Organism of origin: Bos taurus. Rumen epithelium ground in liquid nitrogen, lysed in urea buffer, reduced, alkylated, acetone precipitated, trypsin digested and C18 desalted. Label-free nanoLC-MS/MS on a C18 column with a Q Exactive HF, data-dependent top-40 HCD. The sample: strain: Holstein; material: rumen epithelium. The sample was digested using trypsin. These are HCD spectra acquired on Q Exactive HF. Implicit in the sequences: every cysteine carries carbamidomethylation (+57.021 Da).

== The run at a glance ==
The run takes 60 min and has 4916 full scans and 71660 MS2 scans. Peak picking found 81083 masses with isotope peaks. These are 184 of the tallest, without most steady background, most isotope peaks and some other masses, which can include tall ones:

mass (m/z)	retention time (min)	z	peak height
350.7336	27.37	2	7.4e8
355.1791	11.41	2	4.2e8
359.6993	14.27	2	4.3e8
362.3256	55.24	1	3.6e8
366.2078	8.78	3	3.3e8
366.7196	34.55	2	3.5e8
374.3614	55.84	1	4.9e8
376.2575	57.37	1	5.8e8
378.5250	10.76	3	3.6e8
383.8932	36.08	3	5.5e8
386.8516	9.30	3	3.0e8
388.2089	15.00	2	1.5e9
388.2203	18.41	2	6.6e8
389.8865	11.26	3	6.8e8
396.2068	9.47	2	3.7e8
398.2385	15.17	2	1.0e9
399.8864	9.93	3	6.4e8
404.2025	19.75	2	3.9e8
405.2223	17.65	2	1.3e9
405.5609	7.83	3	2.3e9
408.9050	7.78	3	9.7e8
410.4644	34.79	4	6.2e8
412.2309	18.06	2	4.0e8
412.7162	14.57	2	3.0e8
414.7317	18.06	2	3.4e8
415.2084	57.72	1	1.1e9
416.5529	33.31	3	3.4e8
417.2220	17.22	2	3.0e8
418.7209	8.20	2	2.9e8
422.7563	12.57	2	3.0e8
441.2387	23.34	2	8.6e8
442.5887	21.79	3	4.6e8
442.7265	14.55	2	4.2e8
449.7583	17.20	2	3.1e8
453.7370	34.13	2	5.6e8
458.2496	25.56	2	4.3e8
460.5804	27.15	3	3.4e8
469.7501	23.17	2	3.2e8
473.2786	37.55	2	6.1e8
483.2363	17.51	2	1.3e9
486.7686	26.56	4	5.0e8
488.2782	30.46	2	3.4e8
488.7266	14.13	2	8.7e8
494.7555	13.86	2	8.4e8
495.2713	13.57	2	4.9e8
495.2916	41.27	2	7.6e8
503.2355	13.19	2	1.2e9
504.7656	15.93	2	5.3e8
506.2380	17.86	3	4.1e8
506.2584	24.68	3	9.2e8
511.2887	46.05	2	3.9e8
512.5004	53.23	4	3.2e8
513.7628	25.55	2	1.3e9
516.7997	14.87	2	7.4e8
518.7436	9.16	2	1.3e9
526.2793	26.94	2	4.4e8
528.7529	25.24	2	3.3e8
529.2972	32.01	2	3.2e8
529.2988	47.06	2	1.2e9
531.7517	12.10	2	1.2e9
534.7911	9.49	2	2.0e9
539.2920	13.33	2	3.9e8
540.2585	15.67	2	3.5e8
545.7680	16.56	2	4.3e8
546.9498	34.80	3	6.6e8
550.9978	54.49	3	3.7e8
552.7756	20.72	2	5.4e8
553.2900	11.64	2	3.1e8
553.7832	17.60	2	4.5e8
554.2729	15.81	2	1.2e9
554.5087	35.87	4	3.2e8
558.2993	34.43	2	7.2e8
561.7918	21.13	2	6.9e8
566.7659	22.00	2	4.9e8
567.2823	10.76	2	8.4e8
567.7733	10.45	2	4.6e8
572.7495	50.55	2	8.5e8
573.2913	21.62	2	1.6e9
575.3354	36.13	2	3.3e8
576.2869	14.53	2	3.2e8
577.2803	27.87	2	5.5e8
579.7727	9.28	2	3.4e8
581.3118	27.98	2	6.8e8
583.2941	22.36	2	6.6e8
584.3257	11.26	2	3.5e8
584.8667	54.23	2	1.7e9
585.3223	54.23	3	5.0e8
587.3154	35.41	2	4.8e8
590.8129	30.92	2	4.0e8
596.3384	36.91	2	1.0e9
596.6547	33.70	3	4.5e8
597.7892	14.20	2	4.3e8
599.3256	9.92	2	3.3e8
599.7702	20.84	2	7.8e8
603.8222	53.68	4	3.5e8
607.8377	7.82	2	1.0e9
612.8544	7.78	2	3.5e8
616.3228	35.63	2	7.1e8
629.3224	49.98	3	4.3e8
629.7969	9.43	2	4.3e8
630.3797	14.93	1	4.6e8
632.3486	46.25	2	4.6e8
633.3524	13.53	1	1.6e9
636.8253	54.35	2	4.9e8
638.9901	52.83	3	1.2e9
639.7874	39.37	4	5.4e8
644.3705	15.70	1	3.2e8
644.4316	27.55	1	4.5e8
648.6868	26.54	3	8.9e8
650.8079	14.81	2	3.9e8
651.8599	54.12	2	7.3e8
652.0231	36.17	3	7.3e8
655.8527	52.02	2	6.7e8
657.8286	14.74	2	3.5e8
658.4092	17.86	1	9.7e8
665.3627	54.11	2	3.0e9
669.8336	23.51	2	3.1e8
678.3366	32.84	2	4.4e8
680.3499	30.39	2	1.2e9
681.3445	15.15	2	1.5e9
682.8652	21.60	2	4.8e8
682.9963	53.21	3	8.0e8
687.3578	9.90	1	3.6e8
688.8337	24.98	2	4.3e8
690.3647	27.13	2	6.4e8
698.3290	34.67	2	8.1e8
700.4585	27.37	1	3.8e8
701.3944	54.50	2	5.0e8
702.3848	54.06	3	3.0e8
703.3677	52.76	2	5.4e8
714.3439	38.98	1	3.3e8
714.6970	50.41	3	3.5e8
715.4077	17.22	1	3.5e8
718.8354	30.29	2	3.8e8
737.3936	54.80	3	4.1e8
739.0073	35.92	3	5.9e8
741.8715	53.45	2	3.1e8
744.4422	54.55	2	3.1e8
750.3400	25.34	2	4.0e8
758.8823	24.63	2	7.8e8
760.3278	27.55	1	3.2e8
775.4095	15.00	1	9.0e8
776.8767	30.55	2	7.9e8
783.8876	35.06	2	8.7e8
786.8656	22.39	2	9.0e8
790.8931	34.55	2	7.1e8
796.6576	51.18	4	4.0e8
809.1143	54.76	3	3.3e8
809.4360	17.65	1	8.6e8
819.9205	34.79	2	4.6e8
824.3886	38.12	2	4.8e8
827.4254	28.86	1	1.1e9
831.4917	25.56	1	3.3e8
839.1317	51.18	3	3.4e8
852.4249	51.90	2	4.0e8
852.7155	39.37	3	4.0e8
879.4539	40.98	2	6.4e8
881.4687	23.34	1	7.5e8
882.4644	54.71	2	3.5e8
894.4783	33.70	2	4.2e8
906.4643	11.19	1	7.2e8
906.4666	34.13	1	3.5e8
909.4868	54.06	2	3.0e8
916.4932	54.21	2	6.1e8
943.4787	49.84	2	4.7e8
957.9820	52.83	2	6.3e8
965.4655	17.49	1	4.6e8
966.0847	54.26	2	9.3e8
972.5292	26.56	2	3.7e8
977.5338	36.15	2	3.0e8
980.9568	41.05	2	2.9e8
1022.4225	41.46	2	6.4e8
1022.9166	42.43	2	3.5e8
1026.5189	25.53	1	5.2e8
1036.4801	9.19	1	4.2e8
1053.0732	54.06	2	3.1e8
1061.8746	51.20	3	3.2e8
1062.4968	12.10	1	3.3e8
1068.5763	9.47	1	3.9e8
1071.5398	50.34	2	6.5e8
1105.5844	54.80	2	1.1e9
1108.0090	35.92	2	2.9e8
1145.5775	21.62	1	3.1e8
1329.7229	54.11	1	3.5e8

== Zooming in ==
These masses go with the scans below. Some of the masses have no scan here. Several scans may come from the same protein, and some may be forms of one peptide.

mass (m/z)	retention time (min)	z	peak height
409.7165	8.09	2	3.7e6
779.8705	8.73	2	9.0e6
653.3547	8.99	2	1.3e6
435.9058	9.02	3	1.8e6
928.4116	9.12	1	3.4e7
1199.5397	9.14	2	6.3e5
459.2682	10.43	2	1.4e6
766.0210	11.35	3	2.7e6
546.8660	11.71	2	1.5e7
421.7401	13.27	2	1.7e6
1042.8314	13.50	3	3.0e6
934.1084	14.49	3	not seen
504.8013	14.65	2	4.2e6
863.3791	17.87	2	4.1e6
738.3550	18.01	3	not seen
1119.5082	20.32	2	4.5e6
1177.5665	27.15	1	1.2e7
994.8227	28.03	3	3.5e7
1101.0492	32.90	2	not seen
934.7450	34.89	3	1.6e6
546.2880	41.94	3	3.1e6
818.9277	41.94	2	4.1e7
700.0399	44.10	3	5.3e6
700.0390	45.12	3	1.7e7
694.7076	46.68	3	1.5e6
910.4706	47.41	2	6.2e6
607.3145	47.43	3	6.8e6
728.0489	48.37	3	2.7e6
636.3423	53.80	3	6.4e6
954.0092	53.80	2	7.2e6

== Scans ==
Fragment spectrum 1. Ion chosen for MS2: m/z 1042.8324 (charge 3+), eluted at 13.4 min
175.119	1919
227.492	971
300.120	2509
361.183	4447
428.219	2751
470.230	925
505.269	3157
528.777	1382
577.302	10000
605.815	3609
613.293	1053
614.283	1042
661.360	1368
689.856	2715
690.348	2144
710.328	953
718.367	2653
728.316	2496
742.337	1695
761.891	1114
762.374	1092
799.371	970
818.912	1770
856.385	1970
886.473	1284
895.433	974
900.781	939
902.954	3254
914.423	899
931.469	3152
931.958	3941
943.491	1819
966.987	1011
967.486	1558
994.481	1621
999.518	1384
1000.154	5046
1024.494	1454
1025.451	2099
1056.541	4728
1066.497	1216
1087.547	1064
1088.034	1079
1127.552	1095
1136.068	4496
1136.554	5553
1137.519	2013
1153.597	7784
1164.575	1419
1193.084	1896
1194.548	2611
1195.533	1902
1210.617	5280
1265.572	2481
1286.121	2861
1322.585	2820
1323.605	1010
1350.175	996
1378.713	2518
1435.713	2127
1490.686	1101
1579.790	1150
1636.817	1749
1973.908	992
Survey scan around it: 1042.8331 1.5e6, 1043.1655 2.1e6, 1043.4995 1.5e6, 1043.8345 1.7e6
Top hit: none found

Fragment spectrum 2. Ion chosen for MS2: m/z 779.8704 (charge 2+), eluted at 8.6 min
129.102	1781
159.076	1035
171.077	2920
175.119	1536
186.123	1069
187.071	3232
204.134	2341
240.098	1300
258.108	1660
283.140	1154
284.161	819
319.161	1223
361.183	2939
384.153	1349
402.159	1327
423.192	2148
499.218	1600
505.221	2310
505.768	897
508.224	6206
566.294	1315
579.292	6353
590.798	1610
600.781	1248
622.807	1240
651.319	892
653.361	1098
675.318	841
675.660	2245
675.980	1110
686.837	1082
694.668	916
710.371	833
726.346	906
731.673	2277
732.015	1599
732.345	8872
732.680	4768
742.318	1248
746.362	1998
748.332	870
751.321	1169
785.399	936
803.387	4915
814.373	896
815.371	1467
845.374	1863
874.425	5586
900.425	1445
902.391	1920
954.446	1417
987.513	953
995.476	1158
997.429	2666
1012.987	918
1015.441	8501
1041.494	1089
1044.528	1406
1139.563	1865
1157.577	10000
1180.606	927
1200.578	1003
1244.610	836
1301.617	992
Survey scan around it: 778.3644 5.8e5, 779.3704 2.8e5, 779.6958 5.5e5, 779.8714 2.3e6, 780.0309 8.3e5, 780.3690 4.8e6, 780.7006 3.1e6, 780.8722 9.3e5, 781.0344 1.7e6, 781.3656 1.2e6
Top hit: GEAGSP(+15.99)GIAGP(+15.99)KGEDGK - 0.75
Peak identities:
204.134 → y2
319.161 → y3
505.221 → y5
746.362 → y7
803.387 → y8
874.425 → y9
987.513 → y10
1044.528 → y11
1157.577 → y12
579.292 → y12++
1244.610 → y13
622.807 → y13++
651.319 → y14++
686.837 → y15++
187.071 → b2
258.108 → b3
402.159 → b5
129.102 → y1-H2O
186.123 → y2-H2O
1139.563 → y12-H2O
240.098 → b3-H2O
384.153 → b5-H2O
159.076 → a2
284.161 → int(P(+15.99)GI)

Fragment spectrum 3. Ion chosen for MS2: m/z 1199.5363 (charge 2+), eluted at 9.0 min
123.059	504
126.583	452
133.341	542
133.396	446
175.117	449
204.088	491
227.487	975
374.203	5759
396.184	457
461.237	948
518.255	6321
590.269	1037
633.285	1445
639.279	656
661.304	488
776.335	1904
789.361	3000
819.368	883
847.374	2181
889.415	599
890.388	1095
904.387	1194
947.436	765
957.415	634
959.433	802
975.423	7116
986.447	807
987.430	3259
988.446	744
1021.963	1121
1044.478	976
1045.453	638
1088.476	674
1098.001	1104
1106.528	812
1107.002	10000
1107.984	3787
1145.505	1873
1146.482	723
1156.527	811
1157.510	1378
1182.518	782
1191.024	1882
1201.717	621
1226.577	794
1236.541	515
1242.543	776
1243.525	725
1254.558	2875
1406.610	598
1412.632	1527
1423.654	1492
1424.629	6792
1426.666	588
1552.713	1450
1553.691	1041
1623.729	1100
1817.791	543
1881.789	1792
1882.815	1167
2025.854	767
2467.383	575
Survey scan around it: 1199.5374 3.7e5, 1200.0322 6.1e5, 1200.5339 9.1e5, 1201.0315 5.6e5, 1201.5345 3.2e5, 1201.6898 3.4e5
Top hit: GEP(+15.99)GPQGHAGAP(+15.99)GPP(+15.99)GPP(+15.99)GSNGSP(+15.99)GGK - 0.65
Peak identities:
374.203 → y4
461.237 → y5
518.255 → y6
889.415 → y10
986.447 → y11
1156.527 → y13
1423.654 → y16
639.279 → b7
776.335 → b8
847.374 → b9
904.387 → b10
975.423 → b11
1088.476 → b12
1145.505 → b13
1242.543 → b14
1412.632 → b16
1236.541 → y14-NH3
1406.610 → y16-NH3
1098.001 → y25-NH3++
957.415 → b11-H2O
947.436 → a11
1191.024 → precursor-NH3++
590.269 → int(P(+15.99)GPQGH)

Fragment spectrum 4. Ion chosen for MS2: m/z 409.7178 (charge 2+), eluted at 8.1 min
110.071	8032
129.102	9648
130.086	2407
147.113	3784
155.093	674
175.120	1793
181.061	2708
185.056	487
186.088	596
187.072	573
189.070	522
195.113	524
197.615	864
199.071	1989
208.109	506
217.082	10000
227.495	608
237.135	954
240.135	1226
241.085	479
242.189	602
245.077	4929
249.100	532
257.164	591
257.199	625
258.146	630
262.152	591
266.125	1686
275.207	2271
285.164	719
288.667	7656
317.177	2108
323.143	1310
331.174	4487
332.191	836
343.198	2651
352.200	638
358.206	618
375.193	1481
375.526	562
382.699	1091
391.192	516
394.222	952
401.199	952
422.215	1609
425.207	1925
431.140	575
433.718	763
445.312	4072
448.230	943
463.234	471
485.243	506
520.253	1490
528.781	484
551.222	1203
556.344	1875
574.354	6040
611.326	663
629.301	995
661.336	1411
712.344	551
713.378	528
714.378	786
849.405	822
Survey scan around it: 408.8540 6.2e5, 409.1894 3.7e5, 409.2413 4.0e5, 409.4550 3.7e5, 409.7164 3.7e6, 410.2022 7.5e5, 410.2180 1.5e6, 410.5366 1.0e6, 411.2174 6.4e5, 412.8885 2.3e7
Top hit: DEEGKLK - 0.90 or DEEGLKK - 0.05
Two adjacent residues could be the other way round.
Peak identities under the best match:
147.113 → y1
445.312 → y4
574.354 → y5
352.200 → y6++
245.077 → b2
431.140 → b4
129.102 → y1-H2O
130.086 → y1-NH3
556.344 → y5-H2O
343.198 → y6-H2O++
217.082 → a2
401.199 → precursor-NH3++

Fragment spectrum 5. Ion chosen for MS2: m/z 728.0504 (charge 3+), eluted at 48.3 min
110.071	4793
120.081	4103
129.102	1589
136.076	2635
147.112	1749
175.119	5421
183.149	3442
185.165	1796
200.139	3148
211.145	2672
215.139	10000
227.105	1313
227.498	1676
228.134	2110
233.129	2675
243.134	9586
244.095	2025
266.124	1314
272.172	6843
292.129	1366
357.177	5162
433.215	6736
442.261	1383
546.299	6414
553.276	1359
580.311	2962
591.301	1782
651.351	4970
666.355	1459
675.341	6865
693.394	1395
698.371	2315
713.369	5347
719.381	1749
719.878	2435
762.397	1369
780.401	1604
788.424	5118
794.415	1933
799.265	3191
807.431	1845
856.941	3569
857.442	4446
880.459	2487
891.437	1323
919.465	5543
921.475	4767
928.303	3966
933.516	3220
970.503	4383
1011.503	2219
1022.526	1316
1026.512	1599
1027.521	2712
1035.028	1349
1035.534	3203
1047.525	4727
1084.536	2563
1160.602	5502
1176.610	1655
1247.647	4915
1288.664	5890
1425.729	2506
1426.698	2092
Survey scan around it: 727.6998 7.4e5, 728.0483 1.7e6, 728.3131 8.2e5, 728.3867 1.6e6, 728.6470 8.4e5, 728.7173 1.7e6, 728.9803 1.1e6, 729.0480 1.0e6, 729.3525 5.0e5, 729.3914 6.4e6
Top hit: IENISSLHQLQMLELGSNR - 0.99
Peak identities:
175.119 → y1
433.215 → y4
546.299 → y5
675.341 → y6
788.424 → y7
919.465 → y8
1047.525 → y9
1160.602 → y10
1288.664 → y11
1425.729 → y12
713.369 → y12++
856.941 → y15++
970.503 → y17++
1035.028 → y18++
243.134 → b2
357.177 → b3
1022.526 → b9
1026.512 → y18-NH3++
215.139 → a2
200.139 → int(NI-CO)
228.134 → int(NI)
244.095 → int(EN)
266.124 → int(HQ)
110.071 → H immonium
857.442 → y15++ 13C
1035.534 → y18++ 13C

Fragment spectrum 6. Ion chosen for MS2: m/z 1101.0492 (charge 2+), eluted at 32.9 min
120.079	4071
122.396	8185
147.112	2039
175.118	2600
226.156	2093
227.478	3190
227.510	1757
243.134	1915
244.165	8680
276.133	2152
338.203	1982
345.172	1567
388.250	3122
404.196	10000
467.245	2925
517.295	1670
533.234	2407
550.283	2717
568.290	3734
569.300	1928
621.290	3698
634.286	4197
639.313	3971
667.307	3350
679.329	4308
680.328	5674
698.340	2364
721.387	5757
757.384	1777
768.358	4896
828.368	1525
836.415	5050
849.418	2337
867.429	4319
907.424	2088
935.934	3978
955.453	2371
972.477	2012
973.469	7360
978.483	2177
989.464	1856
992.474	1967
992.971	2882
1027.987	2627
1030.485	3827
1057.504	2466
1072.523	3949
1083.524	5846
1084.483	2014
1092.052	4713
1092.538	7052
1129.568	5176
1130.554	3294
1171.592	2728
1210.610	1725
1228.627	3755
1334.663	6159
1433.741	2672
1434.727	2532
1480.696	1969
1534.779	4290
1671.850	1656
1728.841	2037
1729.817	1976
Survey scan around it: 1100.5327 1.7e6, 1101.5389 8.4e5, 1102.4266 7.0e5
Top hit: SGISQGHTVYVVHDGFEGLAK - 0.99
Peak identities:
147.112 → y1
388.250 → y4
517.295 → y5
721.387 → y7
836.415 → y8
973.469 → y9
1072.523 → y10
1171.592 → y11
1334.663 → y12
1433.741 → y13
1534.779 → y14
1671.850 → y15
1728.841 → y16
972.477 → y18++
345.172 → b4
667.307 → b7
768.358 → b8
867.429 → b9
1030.485 → b10
1129.568 → b11
1228.627 → b12
1480.696 → b14
907.424 → b17++
935.934 → b18++
992.474 → b19++
1027.987 → b20++
955.453 → y9-H2O
849.418 → b9-H2O
1210.610 → b12-H2O
639.313 → a7
1092.052 → precursor-H2O++
1092.538 → precursor-NH3++
120.079 → F immonium
992.971 → b19++ 13C

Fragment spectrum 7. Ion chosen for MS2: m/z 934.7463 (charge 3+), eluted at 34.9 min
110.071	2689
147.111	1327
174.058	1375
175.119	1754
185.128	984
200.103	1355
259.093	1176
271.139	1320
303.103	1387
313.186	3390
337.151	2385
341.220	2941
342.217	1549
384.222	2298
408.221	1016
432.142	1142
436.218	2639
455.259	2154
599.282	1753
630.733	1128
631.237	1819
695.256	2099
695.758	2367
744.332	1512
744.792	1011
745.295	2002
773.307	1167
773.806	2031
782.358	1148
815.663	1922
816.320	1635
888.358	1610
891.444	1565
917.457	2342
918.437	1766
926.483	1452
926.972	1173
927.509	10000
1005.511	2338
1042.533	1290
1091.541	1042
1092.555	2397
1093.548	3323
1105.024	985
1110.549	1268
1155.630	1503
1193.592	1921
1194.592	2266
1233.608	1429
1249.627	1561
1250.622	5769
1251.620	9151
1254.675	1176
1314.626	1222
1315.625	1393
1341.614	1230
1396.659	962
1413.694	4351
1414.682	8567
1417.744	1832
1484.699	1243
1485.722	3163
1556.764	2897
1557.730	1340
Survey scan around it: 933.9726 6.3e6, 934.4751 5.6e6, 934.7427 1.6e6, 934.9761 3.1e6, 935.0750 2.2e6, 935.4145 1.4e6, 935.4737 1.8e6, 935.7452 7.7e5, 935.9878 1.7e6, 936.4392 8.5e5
Top hit: (+42.01)-MEEYHRPCDEVGFNADEAHNIVK - 0.90
Peak identities:
147.111 → y1
1110.549 → y10
1314.626 → y12
1413.694 → y13
174.058 → b1
303.103 → b2
432.142 → b3
888.358 → b6
630.733 → b9++
695.256 → b10++
744.792 → b11++
773.307 → b12++
1092.555 → y10-H2O
1093.548 → y10-NH3
1396.659 → y13-NH3
110.071 → H immonium
695.758 → b10++ 13C
773.806 → b12++ 13C
1315.625 → y12 13C
Likely interfering peptide: ALQAAYGTSAPSMTSAALR, charge 2, m/z 933.97; its peaks: y1 175.119, b2 185.128, b3 313.186, b4 384.222, b5 455.259, y11 1091.541

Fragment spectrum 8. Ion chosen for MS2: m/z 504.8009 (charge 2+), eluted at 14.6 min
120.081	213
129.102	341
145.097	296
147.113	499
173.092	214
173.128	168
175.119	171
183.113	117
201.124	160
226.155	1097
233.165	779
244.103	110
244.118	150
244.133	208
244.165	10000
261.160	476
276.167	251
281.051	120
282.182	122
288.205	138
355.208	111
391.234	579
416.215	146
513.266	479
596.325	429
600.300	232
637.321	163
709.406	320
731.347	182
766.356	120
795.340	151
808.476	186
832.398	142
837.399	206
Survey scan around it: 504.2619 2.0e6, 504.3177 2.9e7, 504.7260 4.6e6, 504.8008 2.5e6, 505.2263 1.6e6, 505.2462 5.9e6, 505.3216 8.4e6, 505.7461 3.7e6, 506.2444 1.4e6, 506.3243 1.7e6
Top hit: VTVLGHVQR - 0.90
Peak identities:
175.119 → y1
596.325 → y5
709.406 → y6
355.208 → y6++
808.476 → y7
201.124 → b2
183.113 → b2-H2O
282.182 → b3-H2O
173.128 → a2

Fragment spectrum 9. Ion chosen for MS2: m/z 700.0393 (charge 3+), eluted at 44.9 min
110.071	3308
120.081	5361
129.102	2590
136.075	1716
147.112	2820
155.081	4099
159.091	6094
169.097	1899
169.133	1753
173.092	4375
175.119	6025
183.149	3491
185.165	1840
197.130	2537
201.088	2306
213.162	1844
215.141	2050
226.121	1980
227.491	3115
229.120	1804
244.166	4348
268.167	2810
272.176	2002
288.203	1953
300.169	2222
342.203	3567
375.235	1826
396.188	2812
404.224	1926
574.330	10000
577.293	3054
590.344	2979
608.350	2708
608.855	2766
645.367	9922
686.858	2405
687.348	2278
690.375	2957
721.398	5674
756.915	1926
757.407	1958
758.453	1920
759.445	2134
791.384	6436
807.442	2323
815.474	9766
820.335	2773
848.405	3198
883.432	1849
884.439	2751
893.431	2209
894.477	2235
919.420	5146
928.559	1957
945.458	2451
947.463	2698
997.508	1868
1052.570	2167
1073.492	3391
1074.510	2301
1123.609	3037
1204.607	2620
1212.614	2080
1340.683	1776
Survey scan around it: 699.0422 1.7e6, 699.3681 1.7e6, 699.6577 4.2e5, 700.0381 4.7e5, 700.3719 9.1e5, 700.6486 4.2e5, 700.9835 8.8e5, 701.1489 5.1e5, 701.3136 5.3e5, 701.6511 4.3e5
Top hit: GAP(+15.99)GPQGPP(+15.99)GAPGPLGIAGLTGAR - 0.60
Peak identities:
175.119 → y1
404.224 → y4
574.330 → y6
645.367 → y7
758.453 → y8
815.474 → y9
928.559 → y10
590.344 → y13++
396.188 → b5
919.420 → b11
1073.492 → b13
268.167 → int(GPL)

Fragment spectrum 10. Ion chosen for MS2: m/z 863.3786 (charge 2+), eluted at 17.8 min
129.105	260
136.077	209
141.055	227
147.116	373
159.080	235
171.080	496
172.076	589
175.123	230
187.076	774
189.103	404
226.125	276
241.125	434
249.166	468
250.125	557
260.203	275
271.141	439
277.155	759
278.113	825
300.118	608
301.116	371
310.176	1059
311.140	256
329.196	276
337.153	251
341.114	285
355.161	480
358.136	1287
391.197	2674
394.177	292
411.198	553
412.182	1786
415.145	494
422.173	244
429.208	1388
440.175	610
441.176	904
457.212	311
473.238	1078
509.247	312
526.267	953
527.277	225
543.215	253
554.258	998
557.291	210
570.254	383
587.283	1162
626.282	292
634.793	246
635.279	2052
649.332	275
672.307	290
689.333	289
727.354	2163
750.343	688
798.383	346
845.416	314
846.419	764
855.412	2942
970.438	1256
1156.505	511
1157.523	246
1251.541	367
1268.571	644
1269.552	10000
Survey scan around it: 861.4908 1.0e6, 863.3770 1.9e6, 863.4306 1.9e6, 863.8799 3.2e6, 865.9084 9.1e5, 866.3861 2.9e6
Top hit: GENGVP(+15.99)GEDGAP(+15.99)GPMGPR - 0.70
Peak identities:
329.196 → y3
557.291 → y5
727.354 → y7
798.383 → y8
855.412 → y9
970.438 → y10
1156.505 → y12
1269.552 → y13
635.279 → y13++
301.116 → b3
358.136 → b4
457.212 → b5
570.254 → b6
1251.541 → y13-H2O
626.282 → y13-H2O++
341.114 → b4-NH3
440.175 → b5-NH3
429.208 → a5
271.141 → int(NGV)
300.118 → int(P(+15.99)GE)
415.145 → int(P(+15.99)GED)

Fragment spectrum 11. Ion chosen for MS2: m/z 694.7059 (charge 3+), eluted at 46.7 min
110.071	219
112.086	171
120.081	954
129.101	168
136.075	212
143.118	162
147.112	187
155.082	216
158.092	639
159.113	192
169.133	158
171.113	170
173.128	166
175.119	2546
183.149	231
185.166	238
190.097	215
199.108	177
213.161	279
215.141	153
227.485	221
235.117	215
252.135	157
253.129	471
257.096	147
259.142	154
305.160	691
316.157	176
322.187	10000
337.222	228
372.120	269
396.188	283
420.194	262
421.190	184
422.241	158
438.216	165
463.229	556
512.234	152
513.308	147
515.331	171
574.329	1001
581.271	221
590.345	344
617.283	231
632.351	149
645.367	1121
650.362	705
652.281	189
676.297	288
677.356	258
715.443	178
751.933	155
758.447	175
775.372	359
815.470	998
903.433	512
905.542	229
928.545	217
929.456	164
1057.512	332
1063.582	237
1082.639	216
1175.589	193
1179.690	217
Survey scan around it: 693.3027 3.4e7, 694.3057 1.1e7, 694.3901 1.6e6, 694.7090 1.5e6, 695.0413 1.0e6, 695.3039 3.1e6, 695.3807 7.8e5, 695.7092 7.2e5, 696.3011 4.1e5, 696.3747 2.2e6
Top hit: GAP(+15.99)GPQGPPGAPGPLGIAGLTGAR - 0.65
Peak identities:
175.119 → y1
574.329 → y6
645.367 → y7
758.447 → y8
815.470 → y9
928.545 → y10
513.308 → y11++
1082.639 → y12
1179.690 → y13
590.345 → y13++
396.188 → b5
581.271 → b7
775.372 → b9
903.433 → b11
1057.512 → b13
158.092 → y1-NH3
252.135 → int(GPP)
422.241 → int(PGPLG)
112.086 → R-NH3 immonium

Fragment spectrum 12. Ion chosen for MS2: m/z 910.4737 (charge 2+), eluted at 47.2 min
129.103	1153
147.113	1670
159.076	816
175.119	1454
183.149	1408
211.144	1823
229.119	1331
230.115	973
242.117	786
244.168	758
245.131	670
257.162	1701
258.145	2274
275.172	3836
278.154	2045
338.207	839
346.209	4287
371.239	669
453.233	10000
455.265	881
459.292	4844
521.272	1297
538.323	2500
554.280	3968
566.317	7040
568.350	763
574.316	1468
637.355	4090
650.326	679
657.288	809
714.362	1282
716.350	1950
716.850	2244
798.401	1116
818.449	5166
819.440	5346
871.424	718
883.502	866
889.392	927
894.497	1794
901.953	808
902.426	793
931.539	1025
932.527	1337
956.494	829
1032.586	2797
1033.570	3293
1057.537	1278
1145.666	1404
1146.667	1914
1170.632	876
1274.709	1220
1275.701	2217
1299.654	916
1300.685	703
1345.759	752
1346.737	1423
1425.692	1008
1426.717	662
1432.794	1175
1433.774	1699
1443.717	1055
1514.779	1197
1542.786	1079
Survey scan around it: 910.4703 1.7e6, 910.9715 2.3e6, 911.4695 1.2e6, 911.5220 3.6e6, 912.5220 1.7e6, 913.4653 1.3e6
Top hit: TIRPMDIETIEGSVMK - 0.99
Peak identities:
147.113 → y1
278.154 → y2
521.272 → y5
650.326 → y6
371.239 → b3
714.362 → b6
956.494 → b8
1057.537 → b9
1170.632 → b10
1299.654 → b11
1443.717 → b13
1542.786 → b14
129.103 → y1-H2O
716.350 → y13-H2O++
716.850 → y13-NH3++
1425.692 → b13-H2O
901.953 → precursor-NH3++

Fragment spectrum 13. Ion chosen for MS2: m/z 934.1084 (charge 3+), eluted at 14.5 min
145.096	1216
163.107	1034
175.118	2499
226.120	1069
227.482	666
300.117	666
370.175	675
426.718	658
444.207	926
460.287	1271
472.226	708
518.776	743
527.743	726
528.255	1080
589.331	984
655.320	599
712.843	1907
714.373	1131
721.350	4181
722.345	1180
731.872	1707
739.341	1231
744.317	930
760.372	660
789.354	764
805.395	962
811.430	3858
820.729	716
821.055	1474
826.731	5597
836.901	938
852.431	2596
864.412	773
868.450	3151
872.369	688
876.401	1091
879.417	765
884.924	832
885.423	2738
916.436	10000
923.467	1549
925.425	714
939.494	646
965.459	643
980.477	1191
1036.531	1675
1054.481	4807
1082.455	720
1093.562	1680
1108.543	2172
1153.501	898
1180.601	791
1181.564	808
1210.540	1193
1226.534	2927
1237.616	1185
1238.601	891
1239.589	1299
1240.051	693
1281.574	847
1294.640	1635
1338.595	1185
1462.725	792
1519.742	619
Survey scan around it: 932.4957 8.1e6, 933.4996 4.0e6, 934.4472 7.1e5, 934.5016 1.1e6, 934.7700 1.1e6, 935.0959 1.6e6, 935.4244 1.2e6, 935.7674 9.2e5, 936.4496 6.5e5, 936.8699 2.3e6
Top hit: no confident match

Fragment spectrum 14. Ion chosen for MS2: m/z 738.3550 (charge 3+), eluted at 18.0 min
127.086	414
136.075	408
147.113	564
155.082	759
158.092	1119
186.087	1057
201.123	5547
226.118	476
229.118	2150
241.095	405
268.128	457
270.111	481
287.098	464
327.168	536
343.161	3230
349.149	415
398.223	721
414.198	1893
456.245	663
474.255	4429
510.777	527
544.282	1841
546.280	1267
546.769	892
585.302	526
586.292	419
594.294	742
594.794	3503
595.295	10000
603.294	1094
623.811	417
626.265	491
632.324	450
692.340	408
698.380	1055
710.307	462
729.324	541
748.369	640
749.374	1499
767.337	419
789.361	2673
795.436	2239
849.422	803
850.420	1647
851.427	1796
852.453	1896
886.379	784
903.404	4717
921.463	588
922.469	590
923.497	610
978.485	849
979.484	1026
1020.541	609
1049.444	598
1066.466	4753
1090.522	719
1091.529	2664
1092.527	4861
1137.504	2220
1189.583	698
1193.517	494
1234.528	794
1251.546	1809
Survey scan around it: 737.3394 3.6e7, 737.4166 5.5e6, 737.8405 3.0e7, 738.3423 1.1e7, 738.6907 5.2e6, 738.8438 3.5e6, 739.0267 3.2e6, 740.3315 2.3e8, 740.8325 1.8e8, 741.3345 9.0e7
Top hit: GEGGPP(+15.99)GAAGPAGGSGPAGPP(+15.99)GPQGVK - 0.35
Peak identities:
147.113 → y1
698.380 → y7
795.436 → y8
398.223 → y8++
852.453 → y9
923.497 → y10
1020.541 → y11
510.777 → y11++
710.307 → b9
767.337 → b10
1049.444 → b14
1193.517 → b16

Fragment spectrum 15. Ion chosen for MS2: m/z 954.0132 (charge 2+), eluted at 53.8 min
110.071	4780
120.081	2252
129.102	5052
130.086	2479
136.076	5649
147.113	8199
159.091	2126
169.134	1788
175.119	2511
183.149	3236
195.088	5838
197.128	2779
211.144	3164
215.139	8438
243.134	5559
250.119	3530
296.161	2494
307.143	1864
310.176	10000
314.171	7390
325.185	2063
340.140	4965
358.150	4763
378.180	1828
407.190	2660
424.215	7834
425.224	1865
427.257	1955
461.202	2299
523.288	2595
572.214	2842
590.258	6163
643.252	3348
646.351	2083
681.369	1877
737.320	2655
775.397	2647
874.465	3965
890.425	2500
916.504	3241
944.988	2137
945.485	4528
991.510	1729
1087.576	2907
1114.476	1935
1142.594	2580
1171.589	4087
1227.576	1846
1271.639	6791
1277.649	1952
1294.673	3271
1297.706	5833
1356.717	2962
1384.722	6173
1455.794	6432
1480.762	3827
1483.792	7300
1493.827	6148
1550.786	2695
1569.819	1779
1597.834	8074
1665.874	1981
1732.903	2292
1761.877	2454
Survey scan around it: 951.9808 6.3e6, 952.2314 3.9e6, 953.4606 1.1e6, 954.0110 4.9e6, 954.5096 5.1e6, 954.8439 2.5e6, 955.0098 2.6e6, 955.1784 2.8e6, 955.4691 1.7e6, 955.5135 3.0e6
Top hit: EIALWFRPEELVNYK - 0.90
Peak identities:
147.113 → y1
310.176 → y2
424.215 → y3
523.288 → y4
991.510 → y8
1294.673 → y10
1480.762 → y11
243.134 → b2
314.171 → b3
427.257 → b4
916.504 → b7
1142.594 → b9
1271.639 → b10
1384.722 → b11
1483.792 → b12
1597.834 → b13
129.102 → y1-H2O
130.086 → y1-NH3
407.190 → y3-NH3
1277.649 → y10-NH3
296.161 → b3-H2O
215.139 → a2
1455.794 → a12
945.485 → precursor-NH3++
120.081 → F immonium
136.076 → Y immonium
159.091 → W immonium

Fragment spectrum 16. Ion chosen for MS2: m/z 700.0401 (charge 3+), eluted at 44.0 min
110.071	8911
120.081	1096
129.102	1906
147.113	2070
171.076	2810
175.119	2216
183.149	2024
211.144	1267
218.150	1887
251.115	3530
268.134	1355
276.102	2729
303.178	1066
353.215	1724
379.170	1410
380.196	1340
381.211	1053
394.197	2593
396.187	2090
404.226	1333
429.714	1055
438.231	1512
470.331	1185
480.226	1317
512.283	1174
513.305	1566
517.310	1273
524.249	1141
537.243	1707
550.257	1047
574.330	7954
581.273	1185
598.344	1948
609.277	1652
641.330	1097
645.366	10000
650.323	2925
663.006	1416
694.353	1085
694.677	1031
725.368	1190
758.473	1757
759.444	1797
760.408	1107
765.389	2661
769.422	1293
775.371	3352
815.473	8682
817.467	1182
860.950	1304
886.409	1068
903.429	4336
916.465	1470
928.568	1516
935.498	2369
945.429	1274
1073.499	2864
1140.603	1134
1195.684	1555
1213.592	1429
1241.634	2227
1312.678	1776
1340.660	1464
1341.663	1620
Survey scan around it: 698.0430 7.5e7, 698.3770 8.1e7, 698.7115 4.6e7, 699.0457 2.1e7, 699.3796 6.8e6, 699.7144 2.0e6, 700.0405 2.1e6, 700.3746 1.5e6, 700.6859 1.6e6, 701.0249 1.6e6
Top hit: GAP(+15.99)GPQGPPGAP(+15.99)GPLGIAGLTGAR - 0.70
Peak identities:
175.119 → y1
303.178 → y3
404.226 → y4
517.310 → y5
574.330 → y6
645.366 → y7
815.473 → y9
928.568 → y10
513.305 → y11++
1195.684 → y13
598.344 → y13++
396.187 → b5
524.249 → b6
581.273 → b7
775.371 → b9
903.429 → b11
1073.499 → b13
1340.660 → b16
886.409 → b11-NH3
694.353 → precursor-NH3+++
171.076 → int(P(+15.99)G)
183.149 → int(PL-CO)
211.144 → int(PL)
380.196 → int(PQGP)
381.211 → int(P(+15.99)GPL)
438.231 → int(P(+15.99)GPLG)
1341.663 → b16 13C

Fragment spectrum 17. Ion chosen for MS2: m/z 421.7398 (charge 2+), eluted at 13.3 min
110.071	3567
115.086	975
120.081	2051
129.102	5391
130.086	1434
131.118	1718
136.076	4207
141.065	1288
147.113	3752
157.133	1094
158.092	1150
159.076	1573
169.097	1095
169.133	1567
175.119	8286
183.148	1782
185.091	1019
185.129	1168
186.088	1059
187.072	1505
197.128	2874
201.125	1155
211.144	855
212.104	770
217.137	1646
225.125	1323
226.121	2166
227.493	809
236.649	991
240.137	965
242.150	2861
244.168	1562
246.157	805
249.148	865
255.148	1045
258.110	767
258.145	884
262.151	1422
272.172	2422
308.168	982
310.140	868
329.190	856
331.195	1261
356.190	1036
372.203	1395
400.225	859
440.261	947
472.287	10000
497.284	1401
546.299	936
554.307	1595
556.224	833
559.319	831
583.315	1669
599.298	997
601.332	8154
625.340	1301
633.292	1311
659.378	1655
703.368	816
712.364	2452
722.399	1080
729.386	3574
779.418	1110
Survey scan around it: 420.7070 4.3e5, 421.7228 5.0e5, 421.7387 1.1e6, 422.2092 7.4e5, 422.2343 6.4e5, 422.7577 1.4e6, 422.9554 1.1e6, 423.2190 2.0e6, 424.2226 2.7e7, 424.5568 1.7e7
Top hit: IQEPISR - 0.90 or LQEPLSR - 0.10
Leucine and isoleucine cannot be told apart here.
Peak identities under the best match:
175.119 → y1
262.151 → y2
472.287 → y4
236.649 → y4++
601.332 → y5
729.386 → y6
242.150 → b2
158.092 → y1-NH3
583.315 → y5-H2O
712.364 → y6-NH3
356.190 → y6-H2O++
225.125 → b2-NH3

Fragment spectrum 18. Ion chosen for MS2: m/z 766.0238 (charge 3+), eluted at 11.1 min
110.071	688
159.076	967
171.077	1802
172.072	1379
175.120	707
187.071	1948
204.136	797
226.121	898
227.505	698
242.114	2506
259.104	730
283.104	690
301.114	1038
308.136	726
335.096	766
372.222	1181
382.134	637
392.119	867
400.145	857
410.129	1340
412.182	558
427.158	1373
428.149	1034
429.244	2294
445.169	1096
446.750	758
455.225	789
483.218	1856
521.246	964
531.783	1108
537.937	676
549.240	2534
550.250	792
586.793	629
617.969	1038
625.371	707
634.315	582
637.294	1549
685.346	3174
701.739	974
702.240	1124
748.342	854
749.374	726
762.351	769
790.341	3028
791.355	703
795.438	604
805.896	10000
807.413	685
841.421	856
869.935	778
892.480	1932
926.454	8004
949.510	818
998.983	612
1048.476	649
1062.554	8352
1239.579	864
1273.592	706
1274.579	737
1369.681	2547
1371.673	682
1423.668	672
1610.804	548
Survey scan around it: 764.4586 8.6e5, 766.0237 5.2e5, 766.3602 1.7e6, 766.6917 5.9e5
Top hit: GENGSP(+15.99)GAP(+15.99)GAP(+15.99)GHP(+15.99)GPP(+15.99)GPVGPAGK - 0.75
Peak identities:
204.136 → y2
372.222 → y4
429.244 → y5
625.371 → y7
795.438 → y9
892.480 → y10
446.750 → y10++
949.510 → y11
1062.554 → y12
531.783 → y12++
1369.681 → y15
685.346 → y15++
749.374 → y17++
1610.804 → y18
805.896 → y18++
841.421 → y19++
869.935 → y20++
926.454 → y21++
187.071 → b2
301.114 → b3
445.169 → b5
1423.668 → y16-NH3
283.104 → b3-H2O
427.158 → b5-H2O
428.149 → b5-NH3
159.076 → a2
171.077 → int(P(+15.99)G)
172.072 → int(NG)
226.121 → int(GPA)
242.114 → int(P(+15.99)GA)
259.104 → int(NGS)
308.136 → int(P(+15.99)GH)
412.182 → int(P(+15.99)GAP(+15.99)G)
483.218 → int(P(+15.99)GAP(+15.99)GA)
549.240 → int(P(+15.99)GAP(+15.99)GH)
110.071 → H immonium

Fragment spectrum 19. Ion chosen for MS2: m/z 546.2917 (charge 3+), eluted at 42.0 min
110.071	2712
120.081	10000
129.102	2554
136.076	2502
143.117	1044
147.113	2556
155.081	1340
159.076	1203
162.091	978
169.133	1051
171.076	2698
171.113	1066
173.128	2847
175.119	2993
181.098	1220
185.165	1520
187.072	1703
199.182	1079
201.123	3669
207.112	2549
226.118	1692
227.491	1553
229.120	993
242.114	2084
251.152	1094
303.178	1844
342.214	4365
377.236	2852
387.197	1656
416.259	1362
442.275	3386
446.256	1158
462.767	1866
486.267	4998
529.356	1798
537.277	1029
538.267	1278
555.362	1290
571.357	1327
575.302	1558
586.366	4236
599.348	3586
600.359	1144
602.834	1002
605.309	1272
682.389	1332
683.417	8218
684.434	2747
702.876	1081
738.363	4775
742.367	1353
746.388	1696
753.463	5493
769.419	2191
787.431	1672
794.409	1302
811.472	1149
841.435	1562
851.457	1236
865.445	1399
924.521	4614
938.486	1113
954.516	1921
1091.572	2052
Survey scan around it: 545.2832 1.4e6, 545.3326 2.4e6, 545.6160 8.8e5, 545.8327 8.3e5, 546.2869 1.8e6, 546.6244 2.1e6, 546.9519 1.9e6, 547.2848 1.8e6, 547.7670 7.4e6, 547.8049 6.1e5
Top hit: GEMGPAGIP(+15.99)GAPGLIGAR - 0.90
Peak identities:
175.119 → y1
303.178 → y3
416.259 → y4
529.356 → y5
586.366 → y6
683.417 → y7
342.214 → y7++
811.472 → y9
924.521 → y10
462.767 → y10++
187.072 → b2
159.076 → a2
226.118 → int(GPA)
242.114 → int(P(+15.99)GA)

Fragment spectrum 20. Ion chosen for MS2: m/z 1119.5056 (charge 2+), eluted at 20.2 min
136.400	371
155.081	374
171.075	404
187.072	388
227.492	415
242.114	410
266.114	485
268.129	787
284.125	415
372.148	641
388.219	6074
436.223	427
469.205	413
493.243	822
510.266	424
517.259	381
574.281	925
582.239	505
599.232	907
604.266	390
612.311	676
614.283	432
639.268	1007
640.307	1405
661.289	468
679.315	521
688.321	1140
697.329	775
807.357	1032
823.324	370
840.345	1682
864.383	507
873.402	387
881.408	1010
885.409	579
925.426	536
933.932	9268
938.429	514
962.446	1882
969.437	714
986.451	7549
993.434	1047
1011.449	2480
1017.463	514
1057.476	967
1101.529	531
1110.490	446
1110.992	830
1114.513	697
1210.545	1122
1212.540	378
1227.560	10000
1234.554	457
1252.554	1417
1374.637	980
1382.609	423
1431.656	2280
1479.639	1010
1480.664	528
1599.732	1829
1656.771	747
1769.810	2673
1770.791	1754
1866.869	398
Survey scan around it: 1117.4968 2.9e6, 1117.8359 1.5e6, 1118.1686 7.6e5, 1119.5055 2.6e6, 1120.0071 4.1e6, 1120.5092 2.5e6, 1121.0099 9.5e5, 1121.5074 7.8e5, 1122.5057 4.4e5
Top hit: GEQGPP(+15.99)GPAGFP(+15.99)GAP(+15.99)GQNGEP(+15.99)GAK - 0.75
Peak identities:
388.219 → y4
517.259 → y5
574.281 → y6
688.321 → y7
873.402 → y9
986.451 → y10
1057.476 → y11
1114.513 → y12
1227.560 → y13
614.283 → y13++
1374.637 → y14
1431.656 → y15
1599.732 → y17
1656.771 → y18
1769.810 → y19
885.409 → y19++
1866.869 → y20
933.932 → y20++
962.446 → y21++
187.072 → b2
372.148 → b4
469.205 → b5
639.268 → b7
807.357 → b9
864.383 → b10
1011.449 → b11
1252.554 → b14
969.437 → y10-NH3
1210.545 → y13-NH3
679.315 → y14-NH3++
925.426 → y20-NH3++
1017.463 → y22-H2O++
993.434 → b11-H2O
1234.554 → b14-H2O
1110.490 → precursor-H2O++
1110.992 → precursor-NH3++
155.081 → int(GP)
171.075 → int(P(+15.99)G)
242.114 → int(P(+15.99)GA)
268.129 → int(GPP(+15.99))
493.243 → int(PP(+15.99)GPAG)

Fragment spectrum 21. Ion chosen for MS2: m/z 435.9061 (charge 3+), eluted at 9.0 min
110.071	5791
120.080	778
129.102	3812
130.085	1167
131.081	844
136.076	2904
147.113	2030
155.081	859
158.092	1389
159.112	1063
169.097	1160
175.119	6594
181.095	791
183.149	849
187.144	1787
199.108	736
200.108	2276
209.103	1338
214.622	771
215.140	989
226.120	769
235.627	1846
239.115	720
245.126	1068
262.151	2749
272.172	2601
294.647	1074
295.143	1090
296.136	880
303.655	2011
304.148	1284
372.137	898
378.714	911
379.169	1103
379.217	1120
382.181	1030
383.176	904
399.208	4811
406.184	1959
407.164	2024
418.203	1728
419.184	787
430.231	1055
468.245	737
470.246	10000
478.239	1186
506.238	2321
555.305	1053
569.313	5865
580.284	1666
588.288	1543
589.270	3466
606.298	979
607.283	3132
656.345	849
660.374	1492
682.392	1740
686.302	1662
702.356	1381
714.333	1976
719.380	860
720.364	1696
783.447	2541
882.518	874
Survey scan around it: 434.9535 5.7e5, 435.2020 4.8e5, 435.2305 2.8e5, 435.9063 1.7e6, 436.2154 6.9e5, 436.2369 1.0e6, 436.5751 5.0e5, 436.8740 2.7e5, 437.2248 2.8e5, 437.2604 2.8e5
Top hit: QGTHVTIVAHSR - 0.99
Peak identities:
175.119 → y1
262.151 → y2
399.208 → y3
200.108 → y3++
470.246 → y4
235.627 → y4++
569.313 → y5
682.392 → y6
783.447 → y7
882.518 → y8
245.126 → y2-NH3
382.181 → y3-NH3
406.184 → b4-H2O
407.164 → b4-NH3
506.238 → b5-NH3
606.298 → b6-H2O
607.283 → b6-NH3
303.655 → b6-H2O++
304.148 → b6-NH3++
719.380 → b7-H2O
720.364 → b7-NH3
158.092 → a2
430.231 → precursor-NH3+++
187.144 → int(TI-CO)
209.103 → int(AH)
215.140 → int(TI)
239.115 → int(TH)
296.136 → int(GTH)
110.071 → H immonium

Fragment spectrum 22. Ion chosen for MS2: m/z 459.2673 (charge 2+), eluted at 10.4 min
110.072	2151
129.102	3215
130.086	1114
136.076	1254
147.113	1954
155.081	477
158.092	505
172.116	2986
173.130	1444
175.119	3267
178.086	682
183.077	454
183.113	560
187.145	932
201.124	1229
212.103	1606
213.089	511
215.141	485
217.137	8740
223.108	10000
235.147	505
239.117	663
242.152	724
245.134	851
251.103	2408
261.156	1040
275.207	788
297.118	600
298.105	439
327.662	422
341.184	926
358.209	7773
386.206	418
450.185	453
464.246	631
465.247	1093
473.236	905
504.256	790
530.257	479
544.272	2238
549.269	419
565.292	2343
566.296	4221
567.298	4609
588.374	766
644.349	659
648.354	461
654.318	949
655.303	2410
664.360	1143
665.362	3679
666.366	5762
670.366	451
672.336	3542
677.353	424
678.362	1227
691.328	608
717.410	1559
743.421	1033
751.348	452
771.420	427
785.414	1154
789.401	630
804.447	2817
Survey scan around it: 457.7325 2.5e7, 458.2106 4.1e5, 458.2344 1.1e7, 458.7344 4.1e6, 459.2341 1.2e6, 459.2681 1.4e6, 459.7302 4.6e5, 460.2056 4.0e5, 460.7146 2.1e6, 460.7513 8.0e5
Top hit: LSEAELKK - 0.90
Peak identities:
147.113 → y1
275.207 → y2
588.374 → y5
717.410 → y6
804.447 → y7
201.124 → b2
771.420 → b7
129.102 → y1-H2O
130.086 → y1-NH3
183.113 → b2-H2O
173.130 → a2
Likely interfering peptide: MLQADPNK, charge 2, m/z 458.73; its peaks: b2 245.134, y2 261.156, y3 358.209, y4 473.236, y5 544.272, y6 672.336, y7 785.414

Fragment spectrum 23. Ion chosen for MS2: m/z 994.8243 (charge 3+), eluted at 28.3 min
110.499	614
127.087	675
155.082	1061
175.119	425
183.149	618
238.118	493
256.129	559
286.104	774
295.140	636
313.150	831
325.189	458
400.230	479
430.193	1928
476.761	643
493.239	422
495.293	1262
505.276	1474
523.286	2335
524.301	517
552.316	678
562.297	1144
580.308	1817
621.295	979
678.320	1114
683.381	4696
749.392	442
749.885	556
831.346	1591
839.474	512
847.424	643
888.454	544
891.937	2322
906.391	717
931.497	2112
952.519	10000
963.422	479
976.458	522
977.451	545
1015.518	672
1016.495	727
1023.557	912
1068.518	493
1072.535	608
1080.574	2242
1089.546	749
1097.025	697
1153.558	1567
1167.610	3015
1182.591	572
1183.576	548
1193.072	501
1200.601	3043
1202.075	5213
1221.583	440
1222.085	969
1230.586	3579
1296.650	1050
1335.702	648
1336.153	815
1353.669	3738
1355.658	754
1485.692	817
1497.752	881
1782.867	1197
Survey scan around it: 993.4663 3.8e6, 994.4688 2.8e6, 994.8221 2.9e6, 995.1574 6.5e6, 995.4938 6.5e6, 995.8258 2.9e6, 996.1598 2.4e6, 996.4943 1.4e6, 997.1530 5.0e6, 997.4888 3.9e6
Top hit: no reliable match

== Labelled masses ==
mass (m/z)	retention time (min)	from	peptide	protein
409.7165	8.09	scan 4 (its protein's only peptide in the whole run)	DEEGKLK	PPP2R2C (rests on one peptide)
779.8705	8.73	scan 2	GEAGSP(+15.99)GIAGP(+15.99)KGEDGK (uncertain)	COL3A1, if the peptide is right
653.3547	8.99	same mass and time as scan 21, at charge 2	QGTHVTIVAHSR	PDHB
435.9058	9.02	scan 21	QGTHVTIVAHSR	PDHB
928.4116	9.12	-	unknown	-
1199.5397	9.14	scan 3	GEP(+15.99)GPQGHAGAP(+15.99)GPP(+15.99)GPP(+15.99)GSNGSP(+15.99)GGK (uncertain)	a variant or close relative of COL3A1, if the peptide is right
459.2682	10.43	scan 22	LSEAELKK	CALML5
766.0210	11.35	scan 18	GENGSP(+15.99)GAP(+15.99)GAP(+15.99)GHP(+15.99)GPP(+15.99)GPVGPAGK (uncertain)	COL3A1, if the peptide is right
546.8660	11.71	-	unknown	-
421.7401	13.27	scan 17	IQEPISR	GSDMC
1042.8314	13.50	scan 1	unknown	-
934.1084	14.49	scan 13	unknown	-
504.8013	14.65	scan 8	VTVLGHVQR	PFKL (or a close relative)
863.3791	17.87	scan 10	GENGVP(+15.99)GEDGAP(+15.99)GPMGPR (uncertain)	COL3A1, if the peptide is right
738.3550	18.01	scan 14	GEGGPP(+15.99)GAAGPAGGSGPAGPP(+15.99)GPQGVK (only a guess)	COL3A1, if the peptide is right
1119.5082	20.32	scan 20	GEQGPP(+15.99)GPAGFP(+15.99)GAP(+15.99)GQNGEP(+15.99)GAK (uncertain)	COL3A1, if the peptide is right
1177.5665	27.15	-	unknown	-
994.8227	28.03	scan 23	unknown	-
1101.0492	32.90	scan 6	SGISQGHTVYVVHDGFEGLAK	PFKL
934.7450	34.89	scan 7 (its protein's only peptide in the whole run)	(+42.01)-MEEYHRPCDEVGFNADEAHNIVK	DYNLT3 (rests on one peptide)
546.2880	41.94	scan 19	GEMGPAGIP(+15.99)GAPGLIGAR	COL3A1
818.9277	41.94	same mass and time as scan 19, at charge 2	GEMGPAGIP(+15.99)GAPGLIGAR	COL3A1
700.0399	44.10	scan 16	GAP(+15.99)GPQGPPGAP(+15.99)GPLGIAGLTGAR (uncertain)	COL3A1, if the peptide is right
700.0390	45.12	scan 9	GAP(+15.99)GPQGPP(+15.99)GAPGPLGIAGLTGAR (uncertain)	COL3A1, if the peptide is right
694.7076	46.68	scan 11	GAP(+15.99)GPQGPPGAPGPLGIAGLTGAR (uncertain)	COL3A1, if the peptide is right
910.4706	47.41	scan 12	TIRPMDIETIEGSVMK	PDHB
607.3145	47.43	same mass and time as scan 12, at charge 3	TIRPMDIETIEGSVMK	PDHB
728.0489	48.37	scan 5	IENISSLHQLQMLELGSNR	PPP1R7
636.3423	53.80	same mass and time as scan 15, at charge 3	EIALWFRPEELVNYK	NME1-2
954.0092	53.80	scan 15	EIALWFRPEELVNYK	NME1-2

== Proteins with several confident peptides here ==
- Scans 6 and 8: 2 peptides of ATP-dependent 6-phosphofructokinase, liver type (PFKL, A1A4J1). These scans cover residues 293-301 and 424-444 of its 780 residues. 1 of the peptides could also come from a close relative.
- Scans 12 and 21: 2 peptides of Pyruvate dehydrogenase E1 component subunit beta, mitochondrial (PDHB, P11966). These scans cover residues 233-244 and 270-285 of its 359 residues.